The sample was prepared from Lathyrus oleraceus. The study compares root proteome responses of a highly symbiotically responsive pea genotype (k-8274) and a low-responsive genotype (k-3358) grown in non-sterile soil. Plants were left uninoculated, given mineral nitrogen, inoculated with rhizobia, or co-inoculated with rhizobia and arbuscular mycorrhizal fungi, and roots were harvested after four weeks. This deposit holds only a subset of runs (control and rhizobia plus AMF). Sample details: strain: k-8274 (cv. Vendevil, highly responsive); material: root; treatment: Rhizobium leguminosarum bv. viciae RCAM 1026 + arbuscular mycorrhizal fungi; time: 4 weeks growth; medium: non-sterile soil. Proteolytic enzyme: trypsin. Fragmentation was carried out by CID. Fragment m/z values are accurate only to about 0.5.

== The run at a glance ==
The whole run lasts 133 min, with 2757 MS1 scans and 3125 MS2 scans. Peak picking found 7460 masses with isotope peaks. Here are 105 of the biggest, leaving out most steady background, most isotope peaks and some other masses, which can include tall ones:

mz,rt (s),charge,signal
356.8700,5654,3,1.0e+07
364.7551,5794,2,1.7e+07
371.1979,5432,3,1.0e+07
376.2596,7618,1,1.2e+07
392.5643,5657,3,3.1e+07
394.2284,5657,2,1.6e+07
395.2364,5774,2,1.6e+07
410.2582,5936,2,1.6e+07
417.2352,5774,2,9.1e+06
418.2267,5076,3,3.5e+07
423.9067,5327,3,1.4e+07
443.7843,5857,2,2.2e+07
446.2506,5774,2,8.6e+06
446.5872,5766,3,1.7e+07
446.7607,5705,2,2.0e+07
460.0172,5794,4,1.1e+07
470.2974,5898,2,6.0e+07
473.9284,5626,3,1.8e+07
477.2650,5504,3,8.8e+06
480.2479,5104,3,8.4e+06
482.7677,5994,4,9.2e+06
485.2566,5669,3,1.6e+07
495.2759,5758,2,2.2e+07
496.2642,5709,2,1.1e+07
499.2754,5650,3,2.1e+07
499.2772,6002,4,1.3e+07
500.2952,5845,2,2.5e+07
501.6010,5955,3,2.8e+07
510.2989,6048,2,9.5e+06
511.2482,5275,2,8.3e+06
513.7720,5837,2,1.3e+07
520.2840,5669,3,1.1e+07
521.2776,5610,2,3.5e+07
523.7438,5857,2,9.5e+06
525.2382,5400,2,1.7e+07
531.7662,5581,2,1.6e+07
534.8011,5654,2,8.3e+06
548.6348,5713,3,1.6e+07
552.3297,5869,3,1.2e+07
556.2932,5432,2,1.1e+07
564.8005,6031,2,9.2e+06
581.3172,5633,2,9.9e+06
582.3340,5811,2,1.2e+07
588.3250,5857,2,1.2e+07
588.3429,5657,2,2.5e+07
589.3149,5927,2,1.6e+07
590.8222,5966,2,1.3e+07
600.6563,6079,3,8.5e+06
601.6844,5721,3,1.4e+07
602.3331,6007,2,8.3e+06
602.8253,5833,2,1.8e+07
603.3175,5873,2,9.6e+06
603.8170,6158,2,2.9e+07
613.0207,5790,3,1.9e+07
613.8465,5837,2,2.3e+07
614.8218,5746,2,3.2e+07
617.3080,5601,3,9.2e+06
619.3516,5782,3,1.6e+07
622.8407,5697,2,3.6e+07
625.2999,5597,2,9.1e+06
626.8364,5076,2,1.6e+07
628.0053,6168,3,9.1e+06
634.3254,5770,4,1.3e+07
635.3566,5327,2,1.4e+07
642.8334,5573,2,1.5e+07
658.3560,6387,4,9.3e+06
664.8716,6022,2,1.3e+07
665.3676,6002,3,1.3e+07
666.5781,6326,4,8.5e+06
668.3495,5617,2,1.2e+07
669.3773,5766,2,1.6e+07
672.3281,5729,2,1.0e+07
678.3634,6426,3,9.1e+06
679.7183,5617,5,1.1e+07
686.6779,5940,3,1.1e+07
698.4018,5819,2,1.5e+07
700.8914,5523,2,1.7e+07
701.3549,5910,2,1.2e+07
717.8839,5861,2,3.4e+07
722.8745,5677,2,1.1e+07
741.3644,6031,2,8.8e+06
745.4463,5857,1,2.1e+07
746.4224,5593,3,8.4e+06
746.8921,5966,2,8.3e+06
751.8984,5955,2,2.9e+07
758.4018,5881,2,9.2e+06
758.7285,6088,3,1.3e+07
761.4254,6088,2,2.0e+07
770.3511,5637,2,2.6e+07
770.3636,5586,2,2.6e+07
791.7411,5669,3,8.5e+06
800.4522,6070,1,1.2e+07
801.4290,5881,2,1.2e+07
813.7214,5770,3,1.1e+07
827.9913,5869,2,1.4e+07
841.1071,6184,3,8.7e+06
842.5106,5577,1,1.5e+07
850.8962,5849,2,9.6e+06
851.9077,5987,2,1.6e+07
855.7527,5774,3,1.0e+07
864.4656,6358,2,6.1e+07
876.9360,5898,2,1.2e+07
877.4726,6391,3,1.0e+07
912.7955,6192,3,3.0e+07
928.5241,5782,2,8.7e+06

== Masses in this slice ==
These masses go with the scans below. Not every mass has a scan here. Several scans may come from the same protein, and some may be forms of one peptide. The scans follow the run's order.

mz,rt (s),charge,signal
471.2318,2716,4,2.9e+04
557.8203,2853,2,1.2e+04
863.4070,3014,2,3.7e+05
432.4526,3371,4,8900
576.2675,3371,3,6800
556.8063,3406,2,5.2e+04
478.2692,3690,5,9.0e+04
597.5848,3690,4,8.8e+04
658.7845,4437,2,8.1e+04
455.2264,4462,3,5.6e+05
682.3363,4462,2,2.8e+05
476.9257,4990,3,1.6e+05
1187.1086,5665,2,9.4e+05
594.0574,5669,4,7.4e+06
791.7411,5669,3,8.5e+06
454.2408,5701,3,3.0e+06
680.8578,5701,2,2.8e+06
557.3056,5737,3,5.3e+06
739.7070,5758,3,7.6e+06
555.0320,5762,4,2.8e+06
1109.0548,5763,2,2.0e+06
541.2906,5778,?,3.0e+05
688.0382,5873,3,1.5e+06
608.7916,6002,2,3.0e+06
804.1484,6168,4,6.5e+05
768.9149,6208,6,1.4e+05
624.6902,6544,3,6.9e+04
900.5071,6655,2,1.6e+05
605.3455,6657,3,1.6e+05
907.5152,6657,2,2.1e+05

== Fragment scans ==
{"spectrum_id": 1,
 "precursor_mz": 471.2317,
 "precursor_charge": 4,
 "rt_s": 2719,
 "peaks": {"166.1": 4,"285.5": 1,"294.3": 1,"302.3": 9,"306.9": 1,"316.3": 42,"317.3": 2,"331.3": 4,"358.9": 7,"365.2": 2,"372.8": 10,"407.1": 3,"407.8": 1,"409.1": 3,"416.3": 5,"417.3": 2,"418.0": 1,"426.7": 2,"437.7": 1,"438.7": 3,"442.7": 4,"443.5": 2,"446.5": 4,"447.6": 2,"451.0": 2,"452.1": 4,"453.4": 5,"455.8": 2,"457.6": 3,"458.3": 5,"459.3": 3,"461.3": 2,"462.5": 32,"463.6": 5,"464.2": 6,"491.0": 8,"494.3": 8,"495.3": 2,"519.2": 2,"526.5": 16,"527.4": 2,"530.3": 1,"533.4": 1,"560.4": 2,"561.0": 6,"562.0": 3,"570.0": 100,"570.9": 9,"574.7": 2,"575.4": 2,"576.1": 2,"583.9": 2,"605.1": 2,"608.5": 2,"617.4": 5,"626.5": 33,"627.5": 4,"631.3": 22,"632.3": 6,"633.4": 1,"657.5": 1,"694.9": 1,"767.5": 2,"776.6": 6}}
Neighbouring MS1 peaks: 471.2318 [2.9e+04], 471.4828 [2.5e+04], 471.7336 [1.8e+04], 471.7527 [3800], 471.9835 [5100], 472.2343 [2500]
First choice: RHAEHISAYGEGNERR
ID confidence: almost certain, 99%
Other contenders: none close
Protein: Glutamine synthetase (gs, A1IVX1)
Peak labels: {"331.3": "y2", "526.5": "y9^2", "570.0": "y10^2", "494.3": "b4", "372.8": "b6^2", "776.6": "b14^2", "316.3": "b5^2 or y5^2", "626.5": "y11^2 or b11^2", "631.3": "y5 or b5", "495.3": "b4+i"}

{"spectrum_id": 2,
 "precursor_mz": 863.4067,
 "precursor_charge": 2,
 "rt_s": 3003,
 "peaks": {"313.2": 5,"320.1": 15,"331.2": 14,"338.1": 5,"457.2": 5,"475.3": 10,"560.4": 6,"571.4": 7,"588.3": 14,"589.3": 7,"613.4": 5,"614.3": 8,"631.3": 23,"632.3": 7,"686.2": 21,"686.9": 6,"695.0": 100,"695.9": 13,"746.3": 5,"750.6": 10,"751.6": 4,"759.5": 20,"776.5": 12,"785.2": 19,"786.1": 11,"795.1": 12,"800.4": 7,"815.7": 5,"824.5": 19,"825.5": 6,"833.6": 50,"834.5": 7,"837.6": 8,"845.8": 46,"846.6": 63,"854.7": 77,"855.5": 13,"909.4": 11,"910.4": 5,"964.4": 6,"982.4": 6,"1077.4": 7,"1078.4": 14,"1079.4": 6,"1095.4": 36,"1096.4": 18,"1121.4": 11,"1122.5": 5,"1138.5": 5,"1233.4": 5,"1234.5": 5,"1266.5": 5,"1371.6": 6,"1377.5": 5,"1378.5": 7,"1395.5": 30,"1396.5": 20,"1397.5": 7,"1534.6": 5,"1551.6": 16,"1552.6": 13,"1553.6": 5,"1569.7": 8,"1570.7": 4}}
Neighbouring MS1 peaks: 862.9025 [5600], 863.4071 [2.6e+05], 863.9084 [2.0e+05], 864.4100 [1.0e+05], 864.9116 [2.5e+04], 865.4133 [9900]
First choice: HAEHISAYGEGNERR
ID confidence: almost certain, 99%
Other contenders: none close
Protein: Glutamine synthetase (gs, A1IVX1)
Peak labels: {"331.2": "y2", "631.3": "y5", "1138.5": "y10", "695.0": "y12^2", "759.5": "y13^2", "795.1": "y14^2", "338.1": "b3", "475.3": "b4", "588.3": "b5", "746.3": "b7", "909.4": "b8", "1095.4": "b10", "1266.5": "b12", "1395.5": "b13", "1551.6": "b14", "776.5": "b14^2", "313.2": "y2-H2O", "613.4": "y5-H2O", "614.3": "y5-NH3", "800.4": "y7-NH3", "1121.4": "y10-NH3", "1234.5": "y11-NH3", "1371.6": "y12-NH3", "320.1": "b3-H2O", "457.2": "b4-H2O", "1077.4": "b10-H2O", "1078.4": "b10-NH3", "1377.5": "b13-H2O", "1378.5": "b13-NH3", "1534.6": "b14-NH3", "560.4": "a5", "854.7": "parent-H2O^2", "589.3": "b5+i", "632.3": "y5+i", "910.4": "b8+i", "1079.4": "b10-NH3+i", "1096.4": "b10+i", "1122.5": "y10-NH3+i", "1396.5": "b13+i", "1552.6": "b14+i"}

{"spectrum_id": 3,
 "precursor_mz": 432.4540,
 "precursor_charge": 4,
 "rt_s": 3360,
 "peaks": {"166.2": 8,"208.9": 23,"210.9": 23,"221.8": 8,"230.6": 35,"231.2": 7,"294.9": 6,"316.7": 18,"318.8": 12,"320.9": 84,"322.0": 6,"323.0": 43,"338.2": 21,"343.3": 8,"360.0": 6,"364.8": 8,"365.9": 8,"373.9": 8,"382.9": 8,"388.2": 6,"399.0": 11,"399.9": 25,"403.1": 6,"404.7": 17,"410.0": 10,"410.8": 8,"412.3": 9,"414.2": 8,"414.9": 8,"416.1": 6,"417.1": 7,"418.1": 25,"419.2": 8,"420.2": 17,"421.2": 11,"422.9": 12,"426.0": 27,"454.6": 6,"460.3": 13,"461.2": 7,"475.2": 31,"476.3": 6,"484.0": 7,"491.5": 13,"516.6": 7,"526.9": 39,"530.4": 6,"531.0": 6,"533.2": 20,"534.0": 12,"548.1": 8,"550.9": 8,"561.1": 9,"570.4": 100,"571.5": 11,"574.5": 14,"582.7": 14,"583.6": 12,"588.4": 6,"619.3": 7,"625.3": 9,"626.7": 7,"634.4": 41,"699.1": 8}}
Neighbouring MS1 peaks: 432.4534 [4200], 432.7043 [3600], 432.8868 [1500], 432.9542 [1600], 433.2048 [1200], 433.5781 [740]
Against scan 2, the neutral mass is about 0.99 Da heavier. The peaks in common include scan 2's b3, b4 and b5.
First choice: HAEHISAYGEGN[+0.9840]ERR
ID confidence: almost certain, 99%
Other contenders: none close
Protein: Glutamine synthetase (gs, A1IVX1)
Peak labels: {"460.3": "y3", "230.6": "y3^2", "410.0": "y7^2", "491.5": "y8^2", "526.9": "y9^2", "570.4": "y10^2", "338.2": "b3", "475.2": "b4", "588.4": "b5", "373.9": "b7^2", "323.0": "b9^3", "634.4": "b12^2", "476.3": "b4+i"}

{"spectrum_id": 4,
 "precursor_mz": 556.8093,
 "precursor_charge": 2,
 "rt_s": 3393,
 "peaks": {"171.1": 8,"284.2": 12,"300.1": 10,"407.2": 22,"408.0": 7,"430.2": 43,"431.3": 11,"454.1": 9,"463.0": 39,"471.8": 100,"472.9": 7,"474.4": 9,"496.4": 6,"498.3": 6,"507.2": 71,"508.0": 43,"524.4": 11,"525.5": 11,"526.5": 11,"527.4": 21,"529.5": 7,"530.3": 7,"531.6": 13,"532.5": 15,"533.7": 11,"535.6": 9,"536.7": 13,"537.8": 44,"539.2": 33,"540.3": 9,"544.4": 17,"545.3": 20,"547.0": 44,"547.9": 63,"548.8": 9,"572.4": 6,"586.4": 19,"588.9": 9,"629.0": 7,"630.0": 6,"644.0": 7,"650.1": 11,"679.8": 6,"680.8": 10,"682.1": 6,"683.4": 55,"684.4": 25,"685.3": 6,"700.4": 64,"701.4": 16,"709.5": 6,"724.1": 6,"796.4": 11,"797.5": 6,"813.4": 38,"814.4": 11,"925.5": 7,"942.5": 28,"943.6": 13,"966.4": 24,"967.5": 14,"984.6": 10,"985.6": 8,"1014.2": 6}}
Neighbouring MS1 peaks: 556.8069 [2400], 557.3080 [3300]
First choice: VAEINRPGEK
ID confidence: almost certain, 99%
Other contenders: none close
Protein: Succinate dehydrogenase [ubiquinone] flavoprotein subunit, mitochondrial (KIW84_024632, A0A9D4YG42)
Peak labels: {"430.2": "y4", "586.4": "y5", "700.4": "y6", "813.4": "y7", "407.2": "y7^2", "942.5": "y8", "471.8": "y8^2", "507.2": "y9^2", "171.1": "b2", "300.1": "b3", "527.4": "b5", "683.4": "b6", "966.4": "b9", "925.5": "y8-NH3", "498.3": "y9-H2O^2", "547.9": "parent-H2O^2", "431.3": "y4+i", "684.4": "b6+i", "701.4": "y6+i", "814.4": "y7+i", "943.6": "y8+i", "967.5": "b9+i"}

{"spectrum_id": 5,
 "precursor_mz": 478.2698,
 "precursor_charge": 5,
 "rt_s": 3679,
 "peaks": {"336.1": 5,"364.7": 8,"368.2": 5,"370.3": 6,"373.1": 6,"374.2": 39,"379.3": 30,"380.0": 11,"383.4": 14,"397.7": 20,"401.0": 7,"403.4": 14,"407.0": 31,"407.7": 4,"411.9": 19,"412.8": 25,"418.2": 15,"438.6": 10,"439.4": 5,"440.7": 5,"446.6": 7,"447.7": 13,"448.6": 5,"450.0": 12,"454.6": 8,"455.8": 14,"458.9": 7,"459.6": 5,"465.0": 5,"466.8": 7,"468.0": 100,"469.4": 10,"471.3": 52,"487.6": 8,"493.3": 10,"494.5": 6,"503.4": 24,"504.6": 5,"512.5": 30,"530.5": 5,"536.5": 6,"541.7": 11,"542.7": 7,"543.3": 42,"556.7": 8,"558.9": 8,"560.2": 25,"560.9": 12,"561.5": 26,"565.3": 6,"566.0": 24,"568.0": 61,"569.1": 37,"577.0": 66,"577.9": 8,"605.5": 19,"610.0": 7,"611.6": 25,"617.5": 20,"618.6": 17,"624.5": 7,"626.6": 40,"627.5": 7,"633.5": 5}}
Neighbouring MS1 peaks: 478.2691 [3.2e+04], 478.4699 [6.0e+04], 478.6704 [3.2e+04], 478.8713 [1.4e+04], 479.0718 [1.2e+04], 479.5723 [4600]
First choice: KVAEKPKEPEVEEEAPKPKPK
ID confidence: highly likely, 90%
Other contenders: none close
Protein: Elongation factor 1-gamma (KIW84_040009, A0A9D4X517)
Peak labels: {"469.4": "y4", "577.0": "y10^2", "626.6": "y11^2", "455.8": "b8^2 or b12^3"}

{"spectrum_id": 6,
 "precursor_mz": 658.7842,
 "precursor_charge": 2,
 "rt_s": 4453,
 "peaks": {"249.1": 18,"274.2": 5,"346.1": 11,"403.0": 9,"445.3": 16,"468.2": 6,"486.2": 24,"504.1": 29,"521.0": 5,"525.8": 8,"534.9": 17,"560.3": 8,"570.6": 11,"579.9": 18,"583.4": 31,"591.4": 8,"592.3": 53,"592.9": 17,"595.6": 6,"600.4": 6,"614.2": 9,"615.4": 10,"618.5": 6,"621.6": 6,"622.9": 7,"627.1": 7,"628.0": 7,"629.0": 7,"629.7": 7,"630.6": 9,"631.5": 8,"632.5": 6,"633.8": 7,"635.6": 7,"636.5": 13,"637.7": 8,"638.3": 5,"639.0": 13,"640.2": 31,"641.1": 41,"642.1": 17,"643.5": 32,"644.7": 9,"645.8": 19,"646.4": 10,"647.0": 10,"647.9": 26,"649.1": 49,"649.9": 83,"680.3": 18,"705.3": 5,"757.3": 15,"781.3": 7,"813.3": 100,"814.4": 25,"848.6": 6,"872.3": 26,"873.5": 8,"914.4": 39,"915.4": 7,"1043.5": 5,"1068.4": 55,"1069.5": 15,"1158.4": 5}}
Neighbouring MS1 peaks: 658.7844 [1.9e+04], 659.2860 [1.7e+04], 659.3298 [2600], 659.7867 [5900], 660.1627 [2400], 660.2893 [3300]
First choice: SADETPRDPVDD
ID confidence: almost certain, 99%
Other contenders: none close
Protein: UspA domain-containing protein (KIW84_011442, A0A9D5GV18)
Peak labels: {"249.1": "y2", "445.3": "y4", "560.3": "y5", "813.3": "y7", "914.4": "y8", "1043.5": "y9", "1158.4": "y10", "579.9": "y10^2", "615.4": "y11^2", "274.2": "b3", "403.0": "b4", "504.1": "b5", "757.3": "b7", "872.3": "b8", "1068.4": "b10", "534.9": "b10^2", "592.3": "b11^2", "486.2": "b5-H2O", "649.9": "parent-H2O^2", "814.4": "y7+i", "873.5": "b8+i", "915.4": "y8+i", "1069.5": "b10+i"}

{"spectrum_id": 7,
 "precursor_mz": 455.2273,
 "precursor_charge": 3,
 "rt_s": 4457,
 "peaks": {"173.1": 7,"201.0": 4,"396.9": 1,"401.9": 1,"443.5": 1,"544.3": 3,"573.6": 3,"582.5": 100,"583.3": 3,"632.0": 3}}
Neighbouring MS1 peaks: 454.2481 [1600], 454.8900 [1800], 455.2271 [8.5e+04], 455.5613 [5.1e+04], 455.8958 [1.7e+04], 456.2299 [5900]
First choice: TVNREGYYYAK
ID confidence: highly likely, 90%
Other contenders: none close
Protein: Stem 28 kDa glycoprotein (KIW84_045997, A0A9D5AXI9)
Peak labels: {"544.3": "y4", "582.5": "y9^2", "632.0": "y10^2", "173.1": "a2"}

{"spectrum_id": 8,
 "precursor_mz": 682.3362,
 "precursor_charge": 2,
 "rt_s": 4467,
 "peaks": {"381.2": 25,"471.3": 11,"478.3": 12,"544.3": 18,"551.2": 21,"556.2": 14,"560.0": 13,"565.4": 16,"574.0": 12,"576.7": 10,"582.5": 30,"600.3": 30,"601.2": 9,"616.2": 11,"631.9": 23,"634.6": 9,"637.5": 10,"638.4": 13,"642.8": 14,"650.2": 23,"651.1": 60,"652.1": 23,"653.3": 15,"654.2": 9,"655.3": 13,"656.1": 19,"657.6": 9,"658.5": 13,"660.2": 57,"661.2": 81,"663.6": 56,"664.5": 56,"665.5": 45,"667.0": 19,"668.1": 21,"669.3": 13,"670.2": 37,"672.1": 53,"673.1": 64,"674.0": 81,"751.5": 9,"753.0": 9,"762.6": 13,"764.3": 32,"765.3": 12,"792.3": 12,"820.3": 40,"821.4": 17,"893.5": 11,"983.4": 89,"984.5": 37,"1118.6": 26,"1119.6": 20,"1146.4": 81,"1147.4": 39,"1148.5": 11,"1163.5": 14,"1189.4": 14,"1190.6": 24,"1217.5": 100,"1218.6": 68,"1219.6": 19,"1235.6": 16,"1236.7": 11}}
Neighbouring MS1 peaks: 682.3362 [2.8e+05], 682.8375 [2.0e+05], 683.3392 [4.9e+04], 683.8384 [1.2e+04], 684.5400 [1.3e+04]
The same neutral mass as scan 7, at another charge and at about the same time. The peaks in common include that scan's y4, y9^2 and y10^2.
First choice: TVNREGYYYAK
ID confidence: almost certain, 99%
Other contenders: none close
Protein: Stem 28 kDa glycoprotein (KIW84_045997, A0A9D5AXI9)
Peak labels: {"381.2": "y3", "544.3": "y4", "764.3": "y6", "893.5": "y7", "1163.5": "y9", "582.5": "y9^2", "631.9": "y10^2", "471.3": "b4", "600.3": "b5", "820.3": "b7", "983.4": "b8", "1146.4": "b9", "1217.5": "b10", "792.3": "a7", "673.1": "parent-H2O^2", "601.2": "b5+i", "765.3": "y6+i", "821.4": "b7+i", "984.5": "b8+i", "1147.4": "b9+i", "1218.6": "b10+i"}

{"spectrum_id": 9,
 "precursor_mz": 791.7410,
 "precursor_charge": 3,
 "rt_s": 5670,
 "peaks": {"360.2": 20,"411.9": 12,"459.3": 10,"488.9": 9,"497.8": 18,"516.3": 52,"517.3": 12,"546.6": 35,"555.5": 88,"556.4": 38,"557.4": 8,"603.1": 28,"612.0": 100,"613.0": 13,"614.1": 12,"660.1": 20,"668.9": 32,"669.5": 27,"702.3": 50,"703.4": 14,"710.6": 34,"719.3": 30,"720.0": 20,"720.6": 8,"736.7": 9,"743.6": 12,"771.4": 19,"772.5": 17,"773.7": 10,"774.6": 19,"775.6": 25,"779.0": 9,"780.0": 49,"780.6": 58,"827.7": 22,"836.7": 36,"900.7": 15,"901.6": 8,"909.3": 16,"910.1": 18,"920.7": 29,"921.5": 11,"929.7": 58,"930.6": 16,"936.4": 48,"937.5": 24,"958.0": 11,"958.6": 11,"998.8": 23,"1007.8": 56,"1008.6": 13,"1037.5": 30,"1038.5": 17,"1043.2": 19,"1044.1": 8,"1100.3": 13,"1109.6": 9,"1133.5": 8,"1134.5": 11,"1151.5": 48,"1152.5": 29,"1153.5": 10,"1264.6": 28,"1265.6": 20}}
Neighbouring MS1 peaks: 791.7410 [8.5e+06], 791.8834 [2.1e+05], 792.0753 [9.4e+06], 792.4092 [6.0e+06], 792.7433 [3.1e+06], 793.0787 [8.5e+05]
First choice: RLTGKHETADINTFSWGVANR
ID confidence: almost certain, 99%
Other contenders: none close
Protein: Glutamine synthetase (gs, A1IVX1)
Peak labels: {"360.2": "y3", "459.3": "y4", "516.3": "y5", "702.3": "y6", "936.4": "y8", "1037.5": "y9", "1151.5": "y10", "1264.6": "y11", "909.3": "y16^2", "411.9": "b7^2", "497.8": "b9^2", "1109.6": "b10", "555.5": "b10^2", "612.0": "b11^2", "668.9": "b12^2", "719.3": "b13^2", "836.7": "b15^2", "929.7": "b16^2", "958.0": "b17^2", "1007.8": "b18^2", "1043.2": "b19^2", "771.4": "y7-H2O", "1134.5": "y10-NH3", "517.3": "y5+i", "703.4": "y6+i", "937.5": "y8+i", "1038.5": "y9+i", "1152.5": "y10+i", "1265.6": "y11+i"}

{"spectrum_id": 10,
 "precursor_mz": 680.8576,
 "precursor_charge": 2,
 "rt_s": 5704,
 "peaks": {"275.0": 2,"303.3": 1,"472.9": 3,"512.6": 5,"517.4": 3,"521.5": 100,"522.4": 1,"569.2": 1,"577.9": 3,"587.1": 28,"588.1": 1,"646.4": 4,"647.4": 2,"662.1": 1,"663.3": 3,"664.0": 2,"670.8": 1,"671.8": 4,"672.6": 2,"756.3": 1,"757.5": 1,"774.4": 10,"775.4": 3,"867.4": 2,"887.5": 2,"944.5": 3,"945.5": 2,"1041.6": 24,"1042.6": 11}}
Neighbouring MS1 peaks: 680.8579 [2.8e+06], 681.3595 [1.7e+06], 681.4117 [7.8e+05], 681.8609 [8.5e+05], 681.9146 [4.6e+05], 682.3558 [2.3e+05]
First choice: GMMPGIQETLKR
ID confidence: almost certain, 99%
Other contenders: none close
Protein: Ferredoxin--NADP reductase, root isozyme, chloroplastic (Q41014)
Peak labels: {"303.3": "y2", "517.4": "y4", "646.4": "y5", "774.4": "y6", "944.5": "y8", "472.9": "y8^2", "1041.6": "y9", "521.5": "y9^2", "587.1": "y10^2", "577.9": "y10-H2O^2", "671.8": "parent-H2O^2", "647.4": "y5+i", "775.4": "y6+i", "1042.6": "y9+i"}

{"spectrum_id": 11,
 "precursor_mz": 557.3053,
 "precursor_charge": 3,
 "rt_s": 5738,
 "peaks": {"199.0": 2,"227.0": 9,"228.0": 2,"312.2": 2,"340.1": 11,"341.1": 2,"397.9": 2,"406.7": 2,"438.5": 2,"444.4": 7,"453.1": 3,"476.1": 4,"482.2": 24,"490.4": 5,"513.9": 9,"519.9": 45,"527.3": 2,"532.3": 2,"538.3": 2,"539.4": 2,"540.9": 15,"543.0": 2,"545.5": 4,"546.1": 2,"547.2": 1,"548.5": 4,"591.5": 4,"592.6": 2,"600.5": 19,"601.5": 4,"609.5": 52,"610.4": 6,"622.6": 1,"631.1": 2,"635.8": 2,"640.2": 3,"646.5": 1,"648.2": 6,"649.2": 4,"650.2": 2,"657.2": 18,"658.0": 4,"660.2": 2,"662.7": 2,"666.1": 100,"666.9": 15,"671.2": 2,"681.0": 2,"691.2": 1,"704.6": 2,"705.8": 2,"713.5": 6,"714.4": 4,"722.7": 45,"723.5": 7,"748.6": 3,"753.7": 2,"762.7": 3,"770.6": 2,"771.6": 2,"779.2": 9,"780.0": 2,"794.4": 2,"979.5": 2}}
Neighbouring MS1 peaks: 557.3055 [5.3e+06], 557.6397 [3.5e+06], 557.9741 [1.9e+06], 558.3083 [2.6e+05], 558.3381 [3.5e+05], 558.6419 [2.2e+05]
First choice: [+42.0106]-ALILHTGQGNKNAYK
ID confidence: almost certain, 99%
Other contenders: none close
Protein: Elongation factor 1-gamma (KIW84_040009, A0A9D4X517)
Peak labels: {"490.4": "y9^2", "540.9": "y10^2", "609.5": "y11^2", "666.1": "y12^2", "722.7": "y13^2", "482.2": "y13^3", "779.2": "y14^2", "519.9": "y14^3", "227.0": "b2", "340.1": "b3", "748.6": "b7", "681.0": "b13^2", "762.7": "b14^2", "600.5": "y11-H2O^2", "657.2": "y12-H2O^2 or y12-NH3^2"}

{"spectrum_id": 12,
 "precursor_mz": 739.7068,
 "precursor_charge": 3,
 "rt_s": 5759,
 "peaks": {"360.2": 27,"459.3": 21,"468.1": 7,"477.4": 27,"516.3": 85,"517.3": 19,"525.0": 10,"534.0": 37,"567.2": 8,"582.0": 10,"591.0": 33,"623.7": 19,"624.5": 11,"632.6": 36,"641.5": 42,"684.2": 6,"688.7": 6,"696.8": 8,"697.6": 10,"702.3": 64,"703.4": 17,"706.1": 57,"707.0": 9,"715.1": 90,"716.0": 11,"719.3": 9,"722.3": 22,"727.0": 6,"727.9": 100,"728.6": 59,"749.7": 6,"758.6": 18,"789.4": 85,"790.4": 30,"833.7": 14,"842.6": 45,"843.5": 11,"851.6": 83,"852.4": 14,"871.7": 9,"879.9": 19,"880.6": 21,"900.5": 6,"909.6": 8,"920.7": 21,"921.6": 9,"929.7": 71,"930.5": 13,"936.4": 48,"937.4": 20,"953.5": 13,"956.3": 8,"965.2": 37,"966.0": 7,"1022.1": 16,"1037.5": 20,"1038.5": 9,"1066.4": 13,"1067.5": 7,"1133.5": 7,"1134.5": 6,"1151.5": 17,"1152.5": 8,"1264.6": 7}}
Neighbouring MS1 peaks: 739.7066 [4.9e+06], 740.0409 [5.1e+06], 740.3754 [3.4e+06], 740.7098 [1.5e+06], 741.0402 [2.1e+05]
Compared with scan 9, the neutral mass is about 156.10 Da lighter. The peaks in common include scan 9's y3, y4, y5, y6, y8, y9, y10 and y16^2. Shifted by that mass, divided by the ion's charge: scan 9's b10 to 953.5 (b9 here), b10^2 to 477.4 (b9^2 here), b11^2 to 534.0 (b10^2 here), b12^2 to 591.0 (b11^2 here), b13^2 to 641.5 (b12^2 here).
First choice: LTGKHETADINTFSWGVANR
ID confidence: almost certain, 99%
Other contenders: none close
Protein: Glutamine synthetase (gs, A1IVX1)
Peak labels: {"360.2": "y3", "459.3": "y4", "516.3": "y5", "702.3": "y6", "789.4": "y7", "936.4": "y8", "1037.5": "y9", "1151.5": "y10", "909.6": "y16^2", "953.5": "b9", "477.4": "b9^2", "1066.4": "b10", "534.0": "b10^2", "591.0": "b11^2", "641.5": "b12^2", "715.1": "b13^2", "758.6": "b14^2", "851.6": "b15^2", "879.9": "b16^2", "929.7": "b17^2", "965.2": "b18^2", "1022.1": "b19^2", "1133.5": "y10-H2O", "900.5": "y16-H2O^2", "525.0": "b10-H2O^2", "582.0": "b11-H2O^2", "842.6": "b15-H2O^2", "632.6": "y11^2 or b12-H2O^2", "517.3": "y5+i", "703.4": "y6+i", "790.4": "y7+i", "937.4": "y8+i", "1038.5": "y9+i", "1067.5": "b10+i", "1152.5": "y10+i"}

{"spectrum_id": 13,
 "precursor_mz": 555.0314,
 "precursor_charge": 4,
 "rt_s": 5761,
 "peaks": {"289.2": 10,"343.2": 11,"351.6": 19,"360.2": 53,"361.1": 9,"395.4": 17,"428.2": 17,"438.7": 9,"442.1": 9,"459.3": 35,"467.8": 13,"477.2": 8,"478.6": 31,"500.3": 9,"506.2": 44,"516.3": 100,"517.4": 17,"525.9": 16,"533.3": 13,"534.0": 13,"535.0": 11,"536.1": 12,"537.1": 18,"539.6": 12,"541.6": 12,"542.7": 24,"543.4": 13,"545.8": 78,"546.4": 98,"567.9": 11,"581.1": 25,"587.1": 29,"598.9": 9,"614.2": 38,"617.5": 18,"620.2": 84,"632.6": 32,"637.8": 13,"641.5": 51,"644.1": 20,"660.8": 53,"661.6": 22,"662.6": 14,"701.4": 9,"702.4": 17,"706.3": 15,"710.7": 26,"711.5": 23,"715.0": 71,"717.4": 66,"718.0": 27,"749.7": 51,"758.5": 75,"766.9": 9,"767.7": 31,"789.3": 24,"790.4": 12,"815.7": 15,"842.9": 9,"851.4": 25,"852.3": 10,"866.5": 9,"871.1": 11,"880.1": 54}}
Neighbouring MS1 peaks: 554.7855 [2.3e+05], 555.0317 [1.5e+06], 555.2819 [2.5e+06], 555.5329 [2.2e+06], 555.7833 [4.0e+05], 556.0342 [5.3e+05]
Same neutral mass as scan 12, in a different charge state and at about the same time. The peaks in common include scan 12's b14^2, b15^2, b16^2, y3, y4, y5, y6 and y7.
First choice: LTGKHETADINTFSWGVANR
ID confidence: almost certain, 99%
Other contenders: none close
Protein: Glutamine synthetase (gs, A1IVX1)
Peak labels: {"289.2": "y2", "360.2": "y3", "459.3": "y4", "516.3": "y5", "702.4": "y6", "789.3": "y7", "395.4": "y7^2", "534.0": "b10^2", "641.5": "b12^2", "715.0": "b13^2", "758.5": "b14^2", "506.2": "b14^3", "851.4": "b15^2", "880.1": "b16^2", "620.2": "b17^3", "343.2": "y3-NH3", "477.2": "b9^2 or b13^3", "361.1": "y3+i", "517.4": "y5+i", "790.4": "y7+i"}

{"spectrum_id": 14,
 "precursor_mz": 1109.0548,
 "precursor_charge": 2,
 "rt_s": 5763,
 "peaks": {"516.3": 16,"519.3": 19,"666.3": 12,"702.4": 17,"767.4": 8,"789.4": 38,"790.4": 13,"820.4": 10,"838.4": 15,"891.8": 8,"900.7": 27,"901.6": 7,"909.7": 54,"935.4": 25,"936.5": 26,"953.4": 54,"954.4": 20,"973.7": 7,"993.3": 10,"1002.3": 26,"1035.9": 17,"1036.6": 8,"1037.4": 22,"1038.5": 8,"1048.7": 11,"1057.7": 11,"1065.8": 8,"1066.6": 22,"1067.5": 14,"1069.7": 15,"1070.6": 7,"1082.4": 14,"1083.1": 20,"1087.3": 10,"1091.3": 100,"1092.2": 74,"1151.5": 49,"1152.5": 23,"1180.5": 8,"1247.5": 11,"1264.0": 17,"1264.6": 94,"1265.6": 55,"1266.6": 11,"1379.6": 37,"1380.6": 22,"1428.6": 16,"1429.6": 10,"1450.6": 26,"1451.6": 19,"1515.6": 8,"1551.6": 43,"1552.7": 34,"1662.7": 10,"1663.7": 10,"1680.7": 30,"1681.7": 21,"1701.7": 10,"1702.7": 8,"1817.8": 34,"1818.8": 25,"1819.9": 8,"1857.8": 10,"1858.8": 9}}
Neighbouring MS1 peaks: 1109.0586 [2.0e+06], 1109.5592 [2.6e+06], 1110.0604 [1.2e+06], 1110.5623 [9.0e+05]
Same neutral mass as scan 13, in a different charge state and at about the same time. The peaks in common include scan 13's y5, y6 and y7.
First choice: LTGKHETADINTFSWGVANR
ID confidence: almost certain, 99%
Other contenders: none close
Protein: Glutamine synthetase (gs, A1IVX1)
Peak labels: {"516.3": "y5", "702.4": "y6", "789.4": "y7", "936.5": "y8", "1037.4": "y9", "1151.5": "y10", "1264.6": "y11", "1379.6": "y12", "1450.6": "y13", "1551.6": "y14", "1680.7": "y15", "1817.8": "y16", "909.7": "y16^2", "973.7": "y17^2", "666.3": "b6", "767.4": "b7", "838.4": "b8", "953.4": "b9", "1066.6": "b10", "1180.5": "b11", "1428.6": "b13", "1515.6": "b14", "1701.7": "b15", "1857.8": "b17", "1247.5": "y11-NH3", "519.3": "b5-H2O", "820.4": "b8-H2O", "935.4": "b9-H2O", "790.4": "y7+i", "954.4": "b9+i", "1067.5": "b10+i", "1152.5": "y10+i", "1265.6": "y11+i", "1380.6": "y12+i", "1429.6": "b13+i", "1451.6": "y13+i", "1552.7": "y14+i", "1681.7": "y15+i", "1702.7": "b15+i", "1818.8": "y16+i", "1858.8": "b17+i"}

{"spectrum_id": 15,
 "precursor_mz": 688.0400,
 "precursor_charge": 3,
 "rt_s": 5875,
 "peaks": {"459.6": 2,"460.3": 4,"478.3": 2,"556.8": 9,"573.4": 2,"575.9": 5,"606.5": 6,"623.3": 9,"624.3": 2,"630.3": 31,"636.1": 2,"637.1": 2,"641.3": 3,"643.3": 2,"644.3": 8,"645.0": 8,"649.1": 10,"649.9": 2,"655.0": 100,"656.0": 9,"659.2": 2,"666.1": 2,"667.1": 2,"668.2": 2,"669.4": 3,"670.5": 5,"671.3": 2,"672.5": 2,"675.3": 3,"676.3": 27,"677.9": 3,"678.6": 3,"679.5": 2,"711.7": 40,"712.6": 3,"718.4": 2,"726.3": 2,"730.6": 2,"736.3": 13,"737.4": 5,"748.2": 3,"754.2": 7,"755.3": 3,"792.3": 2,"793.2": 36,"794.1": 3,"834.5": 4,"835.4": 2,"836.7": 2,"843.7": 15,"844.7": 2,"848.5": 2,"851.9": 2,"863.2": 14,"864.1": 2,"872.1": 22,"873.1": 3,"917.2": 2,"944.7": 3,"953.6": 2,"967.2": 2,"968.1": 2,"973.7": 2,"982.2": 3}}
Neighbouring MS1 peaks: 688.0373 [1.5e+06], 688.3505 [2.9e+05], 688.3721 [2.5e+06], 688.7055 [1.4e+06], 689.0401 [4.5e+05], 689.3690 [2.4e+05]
First choice: VGYGTYLPPAEEAAIAGVKR
ID confidence: almost certain, 99%
Other contenders: none close
Protein: Elongation factor 1-gamma (KIW84_040009, A0A9D4X517)
Peak labels: {"606.5": "y12^2", "655.0": "y13^2", "711.7": "y14^2", "793.2": "y15^2", "843.7": "y16^2", "872.1": "y17^2", "982.2": "y19^2", "641.3": "b6", "754.2": "b7", "556.8": "y16-H2O^3", "863.2": "y17-H2O^2", "460.3": "b5-H2O", "623.3": "b6-H2O", "736.3": "b7-H2O", "630.3": "b12-H2O^2 or y18-H2O^3", "624.3": "b6-H2O+i", "737.4": "b7-H2O+i", "755.3": "b7+i"}

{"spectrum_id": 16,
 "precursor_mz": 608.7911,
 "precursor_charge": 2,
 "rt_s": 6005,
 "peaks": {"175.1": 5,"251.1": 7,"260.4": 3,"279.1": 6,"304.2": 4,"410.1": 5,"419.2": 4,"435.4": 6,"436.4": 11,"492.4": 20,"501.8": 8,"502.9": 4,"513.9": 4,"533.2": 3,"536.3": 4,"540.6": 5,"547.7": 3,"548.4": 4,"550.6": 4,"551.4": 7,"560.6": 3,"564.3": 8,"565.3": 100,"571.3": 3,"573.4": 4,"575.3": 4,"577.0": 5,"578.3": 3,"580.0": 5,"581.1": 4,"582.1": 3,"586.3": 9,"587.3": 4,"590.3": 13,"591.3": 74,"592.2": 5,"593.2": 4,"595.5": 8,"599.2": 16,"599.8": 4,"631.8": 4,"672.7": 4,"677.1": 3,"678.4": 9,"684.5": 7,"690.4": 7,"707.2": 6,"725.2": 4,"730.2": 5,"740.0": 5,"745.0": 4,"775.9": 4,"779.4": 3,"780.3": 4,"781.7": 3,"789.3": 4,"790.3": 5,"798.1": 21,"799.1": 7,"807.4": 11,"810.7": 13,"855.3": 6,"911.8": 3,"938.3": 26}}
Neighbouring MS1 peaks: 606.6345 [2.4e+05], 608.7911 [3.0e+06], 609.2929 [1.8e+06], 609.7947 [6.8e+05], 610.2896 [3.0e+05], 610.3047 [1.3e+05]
First choice: MFMESVPTFK
ID confidence: more likely than not, 80%
Other contenders: none close
Protein: Ferredoxin--NADP reductase, root isozyme, chloroplastic (Q41014), if the peptide is right
Peak labels: {"492.4": "y4", "591.3": "y5", "678.4": "y6", "807.4": "y7", "938.3": "y8", "279.1": "b2", "410.1": "b3", "725.2": "b6", "790.3": "y7-NH3", "707.2": "b6-H2O", "251.1": "a2", "592.2": "y5+i"}

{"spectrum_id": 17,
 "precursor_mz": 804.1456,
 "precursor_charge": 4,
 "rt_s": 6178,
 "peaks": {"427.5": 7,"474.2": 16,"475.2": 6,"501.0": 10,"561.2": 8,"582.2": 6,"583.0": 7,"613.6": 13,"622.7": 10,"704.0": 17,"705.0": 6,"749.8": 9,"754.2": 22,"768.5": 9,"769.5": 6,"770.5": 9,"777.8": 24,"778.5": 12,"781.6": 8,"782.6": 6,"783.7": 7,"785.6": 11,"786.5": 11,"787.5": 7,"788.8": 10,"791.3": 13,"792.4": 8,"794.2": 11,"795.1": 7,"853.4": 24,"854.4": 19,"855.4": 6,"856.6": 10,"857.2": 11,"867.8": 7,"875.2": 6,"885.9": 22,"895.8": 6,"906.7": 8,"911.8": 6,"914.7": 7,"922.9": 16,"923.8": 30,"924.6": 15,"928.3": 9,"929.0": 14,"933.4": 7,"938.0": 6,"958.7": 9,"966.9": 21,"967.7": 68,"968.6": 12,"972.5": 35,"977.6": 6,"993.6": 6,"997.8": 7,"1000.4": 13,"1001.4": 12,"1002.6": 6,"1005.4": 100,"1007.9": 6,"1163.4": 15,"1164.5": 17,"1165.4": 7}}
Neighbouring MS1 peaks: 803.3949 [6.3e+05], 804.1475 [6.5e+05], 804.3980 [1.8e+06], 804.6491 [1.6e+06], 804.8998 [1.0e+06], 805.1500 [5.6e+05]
First choice: unidentified

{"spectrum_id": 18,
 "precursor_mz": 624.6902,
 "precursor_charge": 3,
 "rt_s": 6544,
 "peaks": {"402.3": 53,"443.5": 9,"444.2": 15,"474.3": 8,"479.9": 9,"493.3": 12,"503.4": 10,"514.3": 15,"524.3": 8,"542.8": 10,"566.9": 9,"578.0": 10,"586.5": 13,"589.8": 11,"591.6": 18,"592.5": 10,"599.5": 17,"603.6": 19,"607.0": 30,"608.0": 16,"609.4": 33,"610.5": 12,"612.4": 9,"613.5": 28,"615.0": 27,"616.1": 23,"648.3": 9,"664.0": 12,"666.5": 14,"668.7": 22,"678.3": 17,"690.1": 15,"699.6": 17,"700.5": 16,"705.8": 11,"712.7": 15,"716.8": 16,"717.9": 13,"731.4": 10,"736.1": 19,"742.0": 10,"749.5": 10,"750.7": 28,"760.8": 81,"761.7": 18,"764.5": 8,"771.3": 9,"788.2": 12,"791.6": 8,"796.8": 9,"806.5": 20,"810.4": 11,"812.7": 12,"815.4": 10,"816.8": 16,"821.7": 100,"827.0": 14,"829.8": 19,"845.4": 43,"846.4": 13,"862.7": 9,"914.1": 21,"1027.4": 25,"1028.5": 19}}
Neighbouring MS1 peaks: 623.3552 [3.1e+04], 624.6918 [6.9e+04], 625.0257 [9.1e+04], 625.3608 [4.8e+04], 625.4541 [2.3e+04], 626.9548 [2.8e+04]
First choice: VIAAYLLAVLGGNNTPSAK
ID confidence: highly likely, 90%
Other contenders: none close
Protein: Uncharacterized protein (KIW84_062186, A0A9D5A5H5)
Peak labels: {"402.3": "y4", "731.4": "y7", "788.2": "y8", "845.4": "y9", "479.9": "y10^2", "815.4": "b8", "1027.4": "b10", "514.3": "b10^2", "542.8": "b11^2", "846.4": "y9+i", "1028.5": "b10+i"}

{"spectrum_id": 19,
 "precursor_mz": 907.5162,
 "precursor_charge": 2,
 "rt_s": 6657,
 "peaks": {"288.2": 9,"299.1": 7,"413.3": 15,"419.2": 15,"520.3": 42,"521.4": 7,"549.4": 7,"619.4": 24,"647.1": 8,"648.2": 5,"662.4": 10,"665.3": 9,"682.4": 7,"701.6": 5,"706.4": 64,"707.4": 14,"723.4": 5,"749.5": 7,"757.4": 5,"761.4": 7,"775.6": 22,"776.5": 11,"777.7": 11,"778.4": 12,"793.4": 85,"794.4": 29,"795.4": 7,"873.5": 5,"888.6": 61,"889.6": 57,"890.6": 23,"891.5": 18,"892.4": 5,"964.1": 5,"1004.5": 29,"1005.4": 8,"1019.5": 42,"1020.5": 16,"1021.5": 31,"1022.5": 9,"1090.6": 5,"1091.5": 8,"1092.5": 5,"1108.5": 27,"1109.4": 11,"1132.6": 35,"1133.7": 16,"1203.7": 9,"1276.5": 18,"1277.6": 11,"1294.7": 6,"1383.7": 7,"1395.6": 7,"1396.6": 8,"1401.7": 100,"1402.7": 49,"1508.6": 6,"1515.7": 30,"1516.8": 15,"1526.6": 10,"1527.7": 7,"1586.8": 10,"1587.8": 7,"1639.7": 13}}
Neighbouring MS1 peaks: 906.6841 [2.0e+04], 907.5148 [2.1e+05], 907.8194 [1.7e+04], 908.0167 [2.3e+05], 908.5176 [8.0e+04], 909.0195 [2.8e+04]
First choice: NLANPTALLLSSVTMLR
ID confidence: almost certain, 99%
Other contenders: none close
Protein: Isocitrate dehydrogenase [NAD] catalytic subunit 5 (KIW84_051503, A0A9D4WP94)
Peak labels: {"288.2": "y2", "419.2": "y3", "520.3": "y4", "619.4": "y5", "706.4": "y6", "793.4": "y7", "1019.5": "y9", "1132.6": "y10", "1203.7": "y11", "1401.7": "y13", "701.6": "y13^2", "1515.7": "y14", "1586.8": "y15", "299.1": "b3", "413.3": "b4", "682.4": "b7", "1021.5": "b10", "1108.5": "b11", "1294.7": "b13", "1395.6": "b14", "1526.6": "b15", "1639.7": "b16", "1383.7": "y13-H2O", "749.5": "y14-H2O^2", "665.3": "b7-NH3", "778.4": "b8-NH3", "1004.5": "b10-NH3", "1090.6": "b11-H2O", "1091.5": "b11-NH3", "1276.5": "b13-H2O", "1508.6": "b15-H2O", "521.4": "y4+i", "707.4": "y6+i", "794.4": "y7+i", "1005.4": "b10-NH3+i", "1020.5": "y9+i", "1022.5": "b10+i", "1092.5": "b11-NH3+i", "1109.4": "b11+i", "1133.7": "y10+i", "1277.6": "b13-H2O+i", "1396.6": "b14+i", "1402.7": "y13+i", "1516.8": "y14+i", "1527.7": "b15+i", "1587.8": "y15+i"}

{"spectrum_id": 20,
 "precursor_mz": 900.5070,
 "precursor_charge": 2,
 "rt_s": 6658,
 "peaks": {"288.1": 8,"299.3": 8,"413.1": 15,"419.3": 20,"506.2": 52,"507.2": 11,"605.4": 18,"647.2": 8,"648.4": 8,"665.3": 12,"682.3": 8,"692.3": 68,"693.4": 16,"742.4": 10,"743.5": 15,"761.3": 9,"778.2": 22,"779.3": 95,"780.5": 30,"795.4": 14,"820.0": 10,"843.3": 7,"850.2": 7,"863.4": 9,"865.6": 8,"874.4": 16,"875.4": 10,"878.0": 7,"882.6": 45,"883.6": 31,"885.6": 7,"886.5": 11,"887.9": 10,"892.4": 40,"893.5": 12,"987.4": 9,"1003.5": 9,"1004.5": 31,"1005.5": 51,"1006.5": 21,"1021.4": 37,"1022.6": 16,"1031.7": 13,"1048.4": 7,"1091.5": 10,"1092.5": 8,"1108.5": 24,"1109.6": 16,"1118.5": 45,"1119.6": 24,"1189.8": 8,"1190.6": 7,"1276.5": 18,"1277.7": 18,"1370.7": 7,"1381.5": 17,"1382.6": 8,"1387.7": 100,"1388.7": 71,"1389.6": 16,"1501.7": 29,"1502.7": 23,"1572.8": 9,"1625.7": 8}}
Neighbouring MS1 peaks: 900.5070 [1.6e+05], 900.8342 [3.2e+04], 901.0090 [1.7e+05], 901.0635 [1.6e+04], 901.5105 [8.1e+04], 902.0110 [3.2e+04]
First choice: NLANPTALLLSSVSMLR
ID confidence: almost certain, 99%
Other contenders: none close
Protein: a variant or close relative of Isocitrate dehydrogenase [NAD] catalytic subunit 5 (KIW84_051503, A0A9D4WP94)
Peak labels: {"288.1": "y2", "419.3": "y3", "506.2": "y4", "605.4": "y5", "692.3": "y6", "779.3": "y7", "892.4": "y8", "1005.5": "y9", "1118.5": "y10", "1189.8": "y11", "1387.7": "y13", "1501.7": "y14", "1572.8": "y15", "843.3": "y16^2", "413.1": "b4", "682.3": "b7", "795.4": "b8", "1021.4": "b10", "1108.5": "b11", "1625.7": "b16", "761.3": "y7-H2O", "874.4": "y8-H2O", "987.4": "y9-H2O", "1370.7": "y13-NH3", "742.4": "y14-H2O^2", "665.3": "b7-NH3", "1003.5": "b10-H2O", "1091.5": "b11-NH3", "507.2": "y4+i", "693.4": "y6+i", "780.5": "y7+i", "893.5": "y8+i", "1006.5": "y9+i", "1092.5": "b11-NH3+i", "1109.6": "b11+i", "1119.6": "y10+i", "1190.6": "y11+i", "1388.7": "y13+i", "1502.7": "y14+i"}

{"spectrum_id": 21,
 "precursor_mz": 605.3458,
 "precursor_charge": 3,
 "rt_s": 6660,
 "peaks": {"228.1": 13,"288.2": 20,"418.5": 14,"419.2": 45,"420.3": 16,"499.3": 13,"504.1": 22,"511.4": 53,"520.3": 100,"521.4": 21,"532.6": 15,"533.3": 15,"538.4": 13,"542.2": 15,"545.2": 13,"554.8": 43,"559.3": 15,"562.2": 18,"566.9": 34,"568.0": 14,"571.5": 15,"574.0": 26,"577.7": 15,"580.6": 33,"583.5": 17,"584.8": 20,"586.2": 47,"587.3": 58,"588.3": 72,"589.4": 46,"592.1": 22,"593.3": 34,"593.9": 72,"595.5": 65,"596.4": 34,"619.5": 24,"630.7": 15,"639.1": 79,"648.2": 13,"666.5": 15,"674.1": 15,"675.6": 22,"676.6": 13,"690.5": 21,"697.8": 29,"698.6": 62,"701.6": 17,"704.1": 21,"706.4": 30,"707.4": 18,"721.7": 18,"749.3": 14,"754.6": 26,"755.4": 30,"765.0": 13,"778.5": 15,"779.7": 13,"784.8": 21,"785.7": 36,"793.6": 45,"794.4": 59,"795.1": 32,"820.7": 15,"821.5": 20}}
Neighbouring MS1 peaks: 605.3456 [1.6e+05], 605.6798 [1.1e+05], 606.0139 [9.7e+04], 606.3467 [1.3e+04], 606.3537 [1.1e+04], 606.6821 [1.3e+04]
Same neutral mass as scan 19, in a different charge state and at about the same time. Recurring here: that scan's y2, y3, y4, y5, y6, y7 and y13^2.
First choice: NLANPTALLLSSVTMLR
ID confidence: almost certain, 99%
Other contenders: none close
Protein: Isocitrate dehydrogenase [NAD] catalytic subunit 5 (KIW84_051503, A0A9D4WP94)
Peak labels: {"288.2": "y2", "419.2": "y3", "520.3": "y4", "619.5": "y5", "706.4": "y6", "793.6": "y7", "566.9": "y10^2", "701.6": "y13^2", "794.4": "y15^2", "228.1": "b2", "511.4": "b10^2", "554.8": "b11^2", "648.2": "b13^2", "698.6": "b14^2", "820.7": "b16^2", "639.1": "b13-H2O^2", "420.3": "y3+i", "521.4": "y4+i", "707.4": "y6+i"}

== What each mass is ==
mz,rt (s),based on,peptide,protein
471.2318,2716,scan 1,RHAEHISAYGEGNERR,Glutamine synthetase (A1IVX1)
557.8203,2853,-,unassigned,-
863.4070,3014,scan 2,HAEHISAYGEGNERR,Glutamine synthetase (A1IVX1)
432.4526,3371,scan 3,HAEHISAYGEGN[+0.9840]ERR,Glutamine synthetase (A1IVX1)
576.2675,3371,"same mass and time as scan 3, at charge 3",HAEHISAYGEGN[+0.9840]ERR,Glutamine synthetase (A1IVX1)
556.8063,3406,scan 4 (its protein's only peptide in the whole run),VAEINRPGEK,"Succinate dehydrogenase [ubiquinone] flavoprotein subunit, mitochondrial (A0A9D4YG42) (rests on one peptide)"
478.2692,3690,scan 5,KVAEKPKEPEVEEEAPKPKPK,Elongation factor 1-gamma (A0A9D4X517)
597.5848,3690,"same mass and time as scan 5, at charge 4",KVAEKPKEPEVEEEAPKPKPK,Elongation factor 1-gamma (A0A9D4X517)
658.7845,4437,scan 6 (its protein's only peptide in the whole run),SADETPRDPVDD,UspA domain-containing protein (A0A9D5GV18) (rests on one peptide)
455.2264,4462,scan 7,TVNREGYYYAK,Stem 28 kDa glycoprotein (A0A9D5AXI9)
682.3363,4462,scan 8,TVNREGYYYAK,Stem 28 kDa glycoprotein (A0A9D5AXI9)
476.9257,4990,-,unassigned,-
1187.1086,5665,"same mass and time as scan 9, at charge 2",RLTGKHETADINTFSWGVANR,Glutamine synthetase (A1IVX1)
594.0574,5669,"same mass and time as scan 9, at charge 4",RLTGKHETADINTFSWGVANR,Glutamine synthetase (A1IVX1)
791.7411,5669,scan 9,RLTGKHETADINTFSWGVANR,Glutamine synthetase (A1IVX1)
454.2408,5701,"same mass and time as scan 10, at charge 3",GMMPGIQETLKR,"Ferredoxin--NADP reductase, root isozyme, chloroplastic (Q41014)"
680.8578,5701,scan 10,GMMPGIQETLKR,"Ferredoxin--NADP reductase, root isozyme, chloroplastic (Q41014)"
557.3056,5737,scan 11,[+42.0106]-ALILHTGQGNKNAYK,Elongation factor 1-gamma (A0A9D4X517)
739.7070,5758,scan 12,LTGKHETADINTFSWGVANR,Glutamine synthetase (A1IVX1)
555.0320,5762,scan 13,LTGKHETADINTFSWGVANR,Glutamine synthetase (A1IVX1)
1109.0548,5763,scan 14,LTGKHETADINTFSWGVANR,Glutamine synthetase (A1IVX1)
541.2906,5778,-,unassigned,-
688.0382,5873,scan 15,VGYGTYLPPAEEAAIAGVKR,Elongation factor 1-gamma (A0A9D4X517)
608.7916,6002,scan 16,MFMESVPTFK (uncertain),"Ferredoxin--NADP reductase, root isozyme, chloroplastic (Q41014), if the peptide is right"
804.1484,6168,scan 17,unassigned,-
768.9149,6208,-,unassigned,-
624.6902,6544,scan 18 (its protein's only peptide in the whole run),VIAAYLLAVLGGNNTPSAK,Uncharacterized protein (A0A9D5A5H5) (rests on one peptide)
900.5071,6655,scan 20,NLANPTALLLSSVSMLR,a variant or close relative of Isocitrate dehydrogenase [NAD] catalytic subunit 5 (A0A9D4WP94)
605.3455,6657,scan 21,NLANPTALLLSSVTMLR,Isocitrate dehydrogenase [NAD] catalytic subunit 5 (A0A9D4WP94)
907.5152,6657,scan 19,NLANPTALLLSSVTMLR,Isocitrate dehydrogenase [NAD] catalytic subunit 5 (A0A9D4WP94)

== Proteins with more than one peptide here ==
- Scans 1, 2, 3, 9, 12, 13 and 14: 4 peptides of Glutamine synthetase (gs, A1IVX1). These scans cover residues 276-311 of its 356 residues.
- Scans 5, 11 and 15: 3 peptides of Elongation factor 1-gamma (KIW84_040009, A0A9D4X517). These scans cover residues 2-16, 117-136 and 234-254 of its 413 residues.
- Scans 19, 20 and 21: 2 peptides of Isocitrate dehydrogenase [NAD] catalytic subunit 5 (KIW84_051503, A0A9D4WP94) or of its close relatives.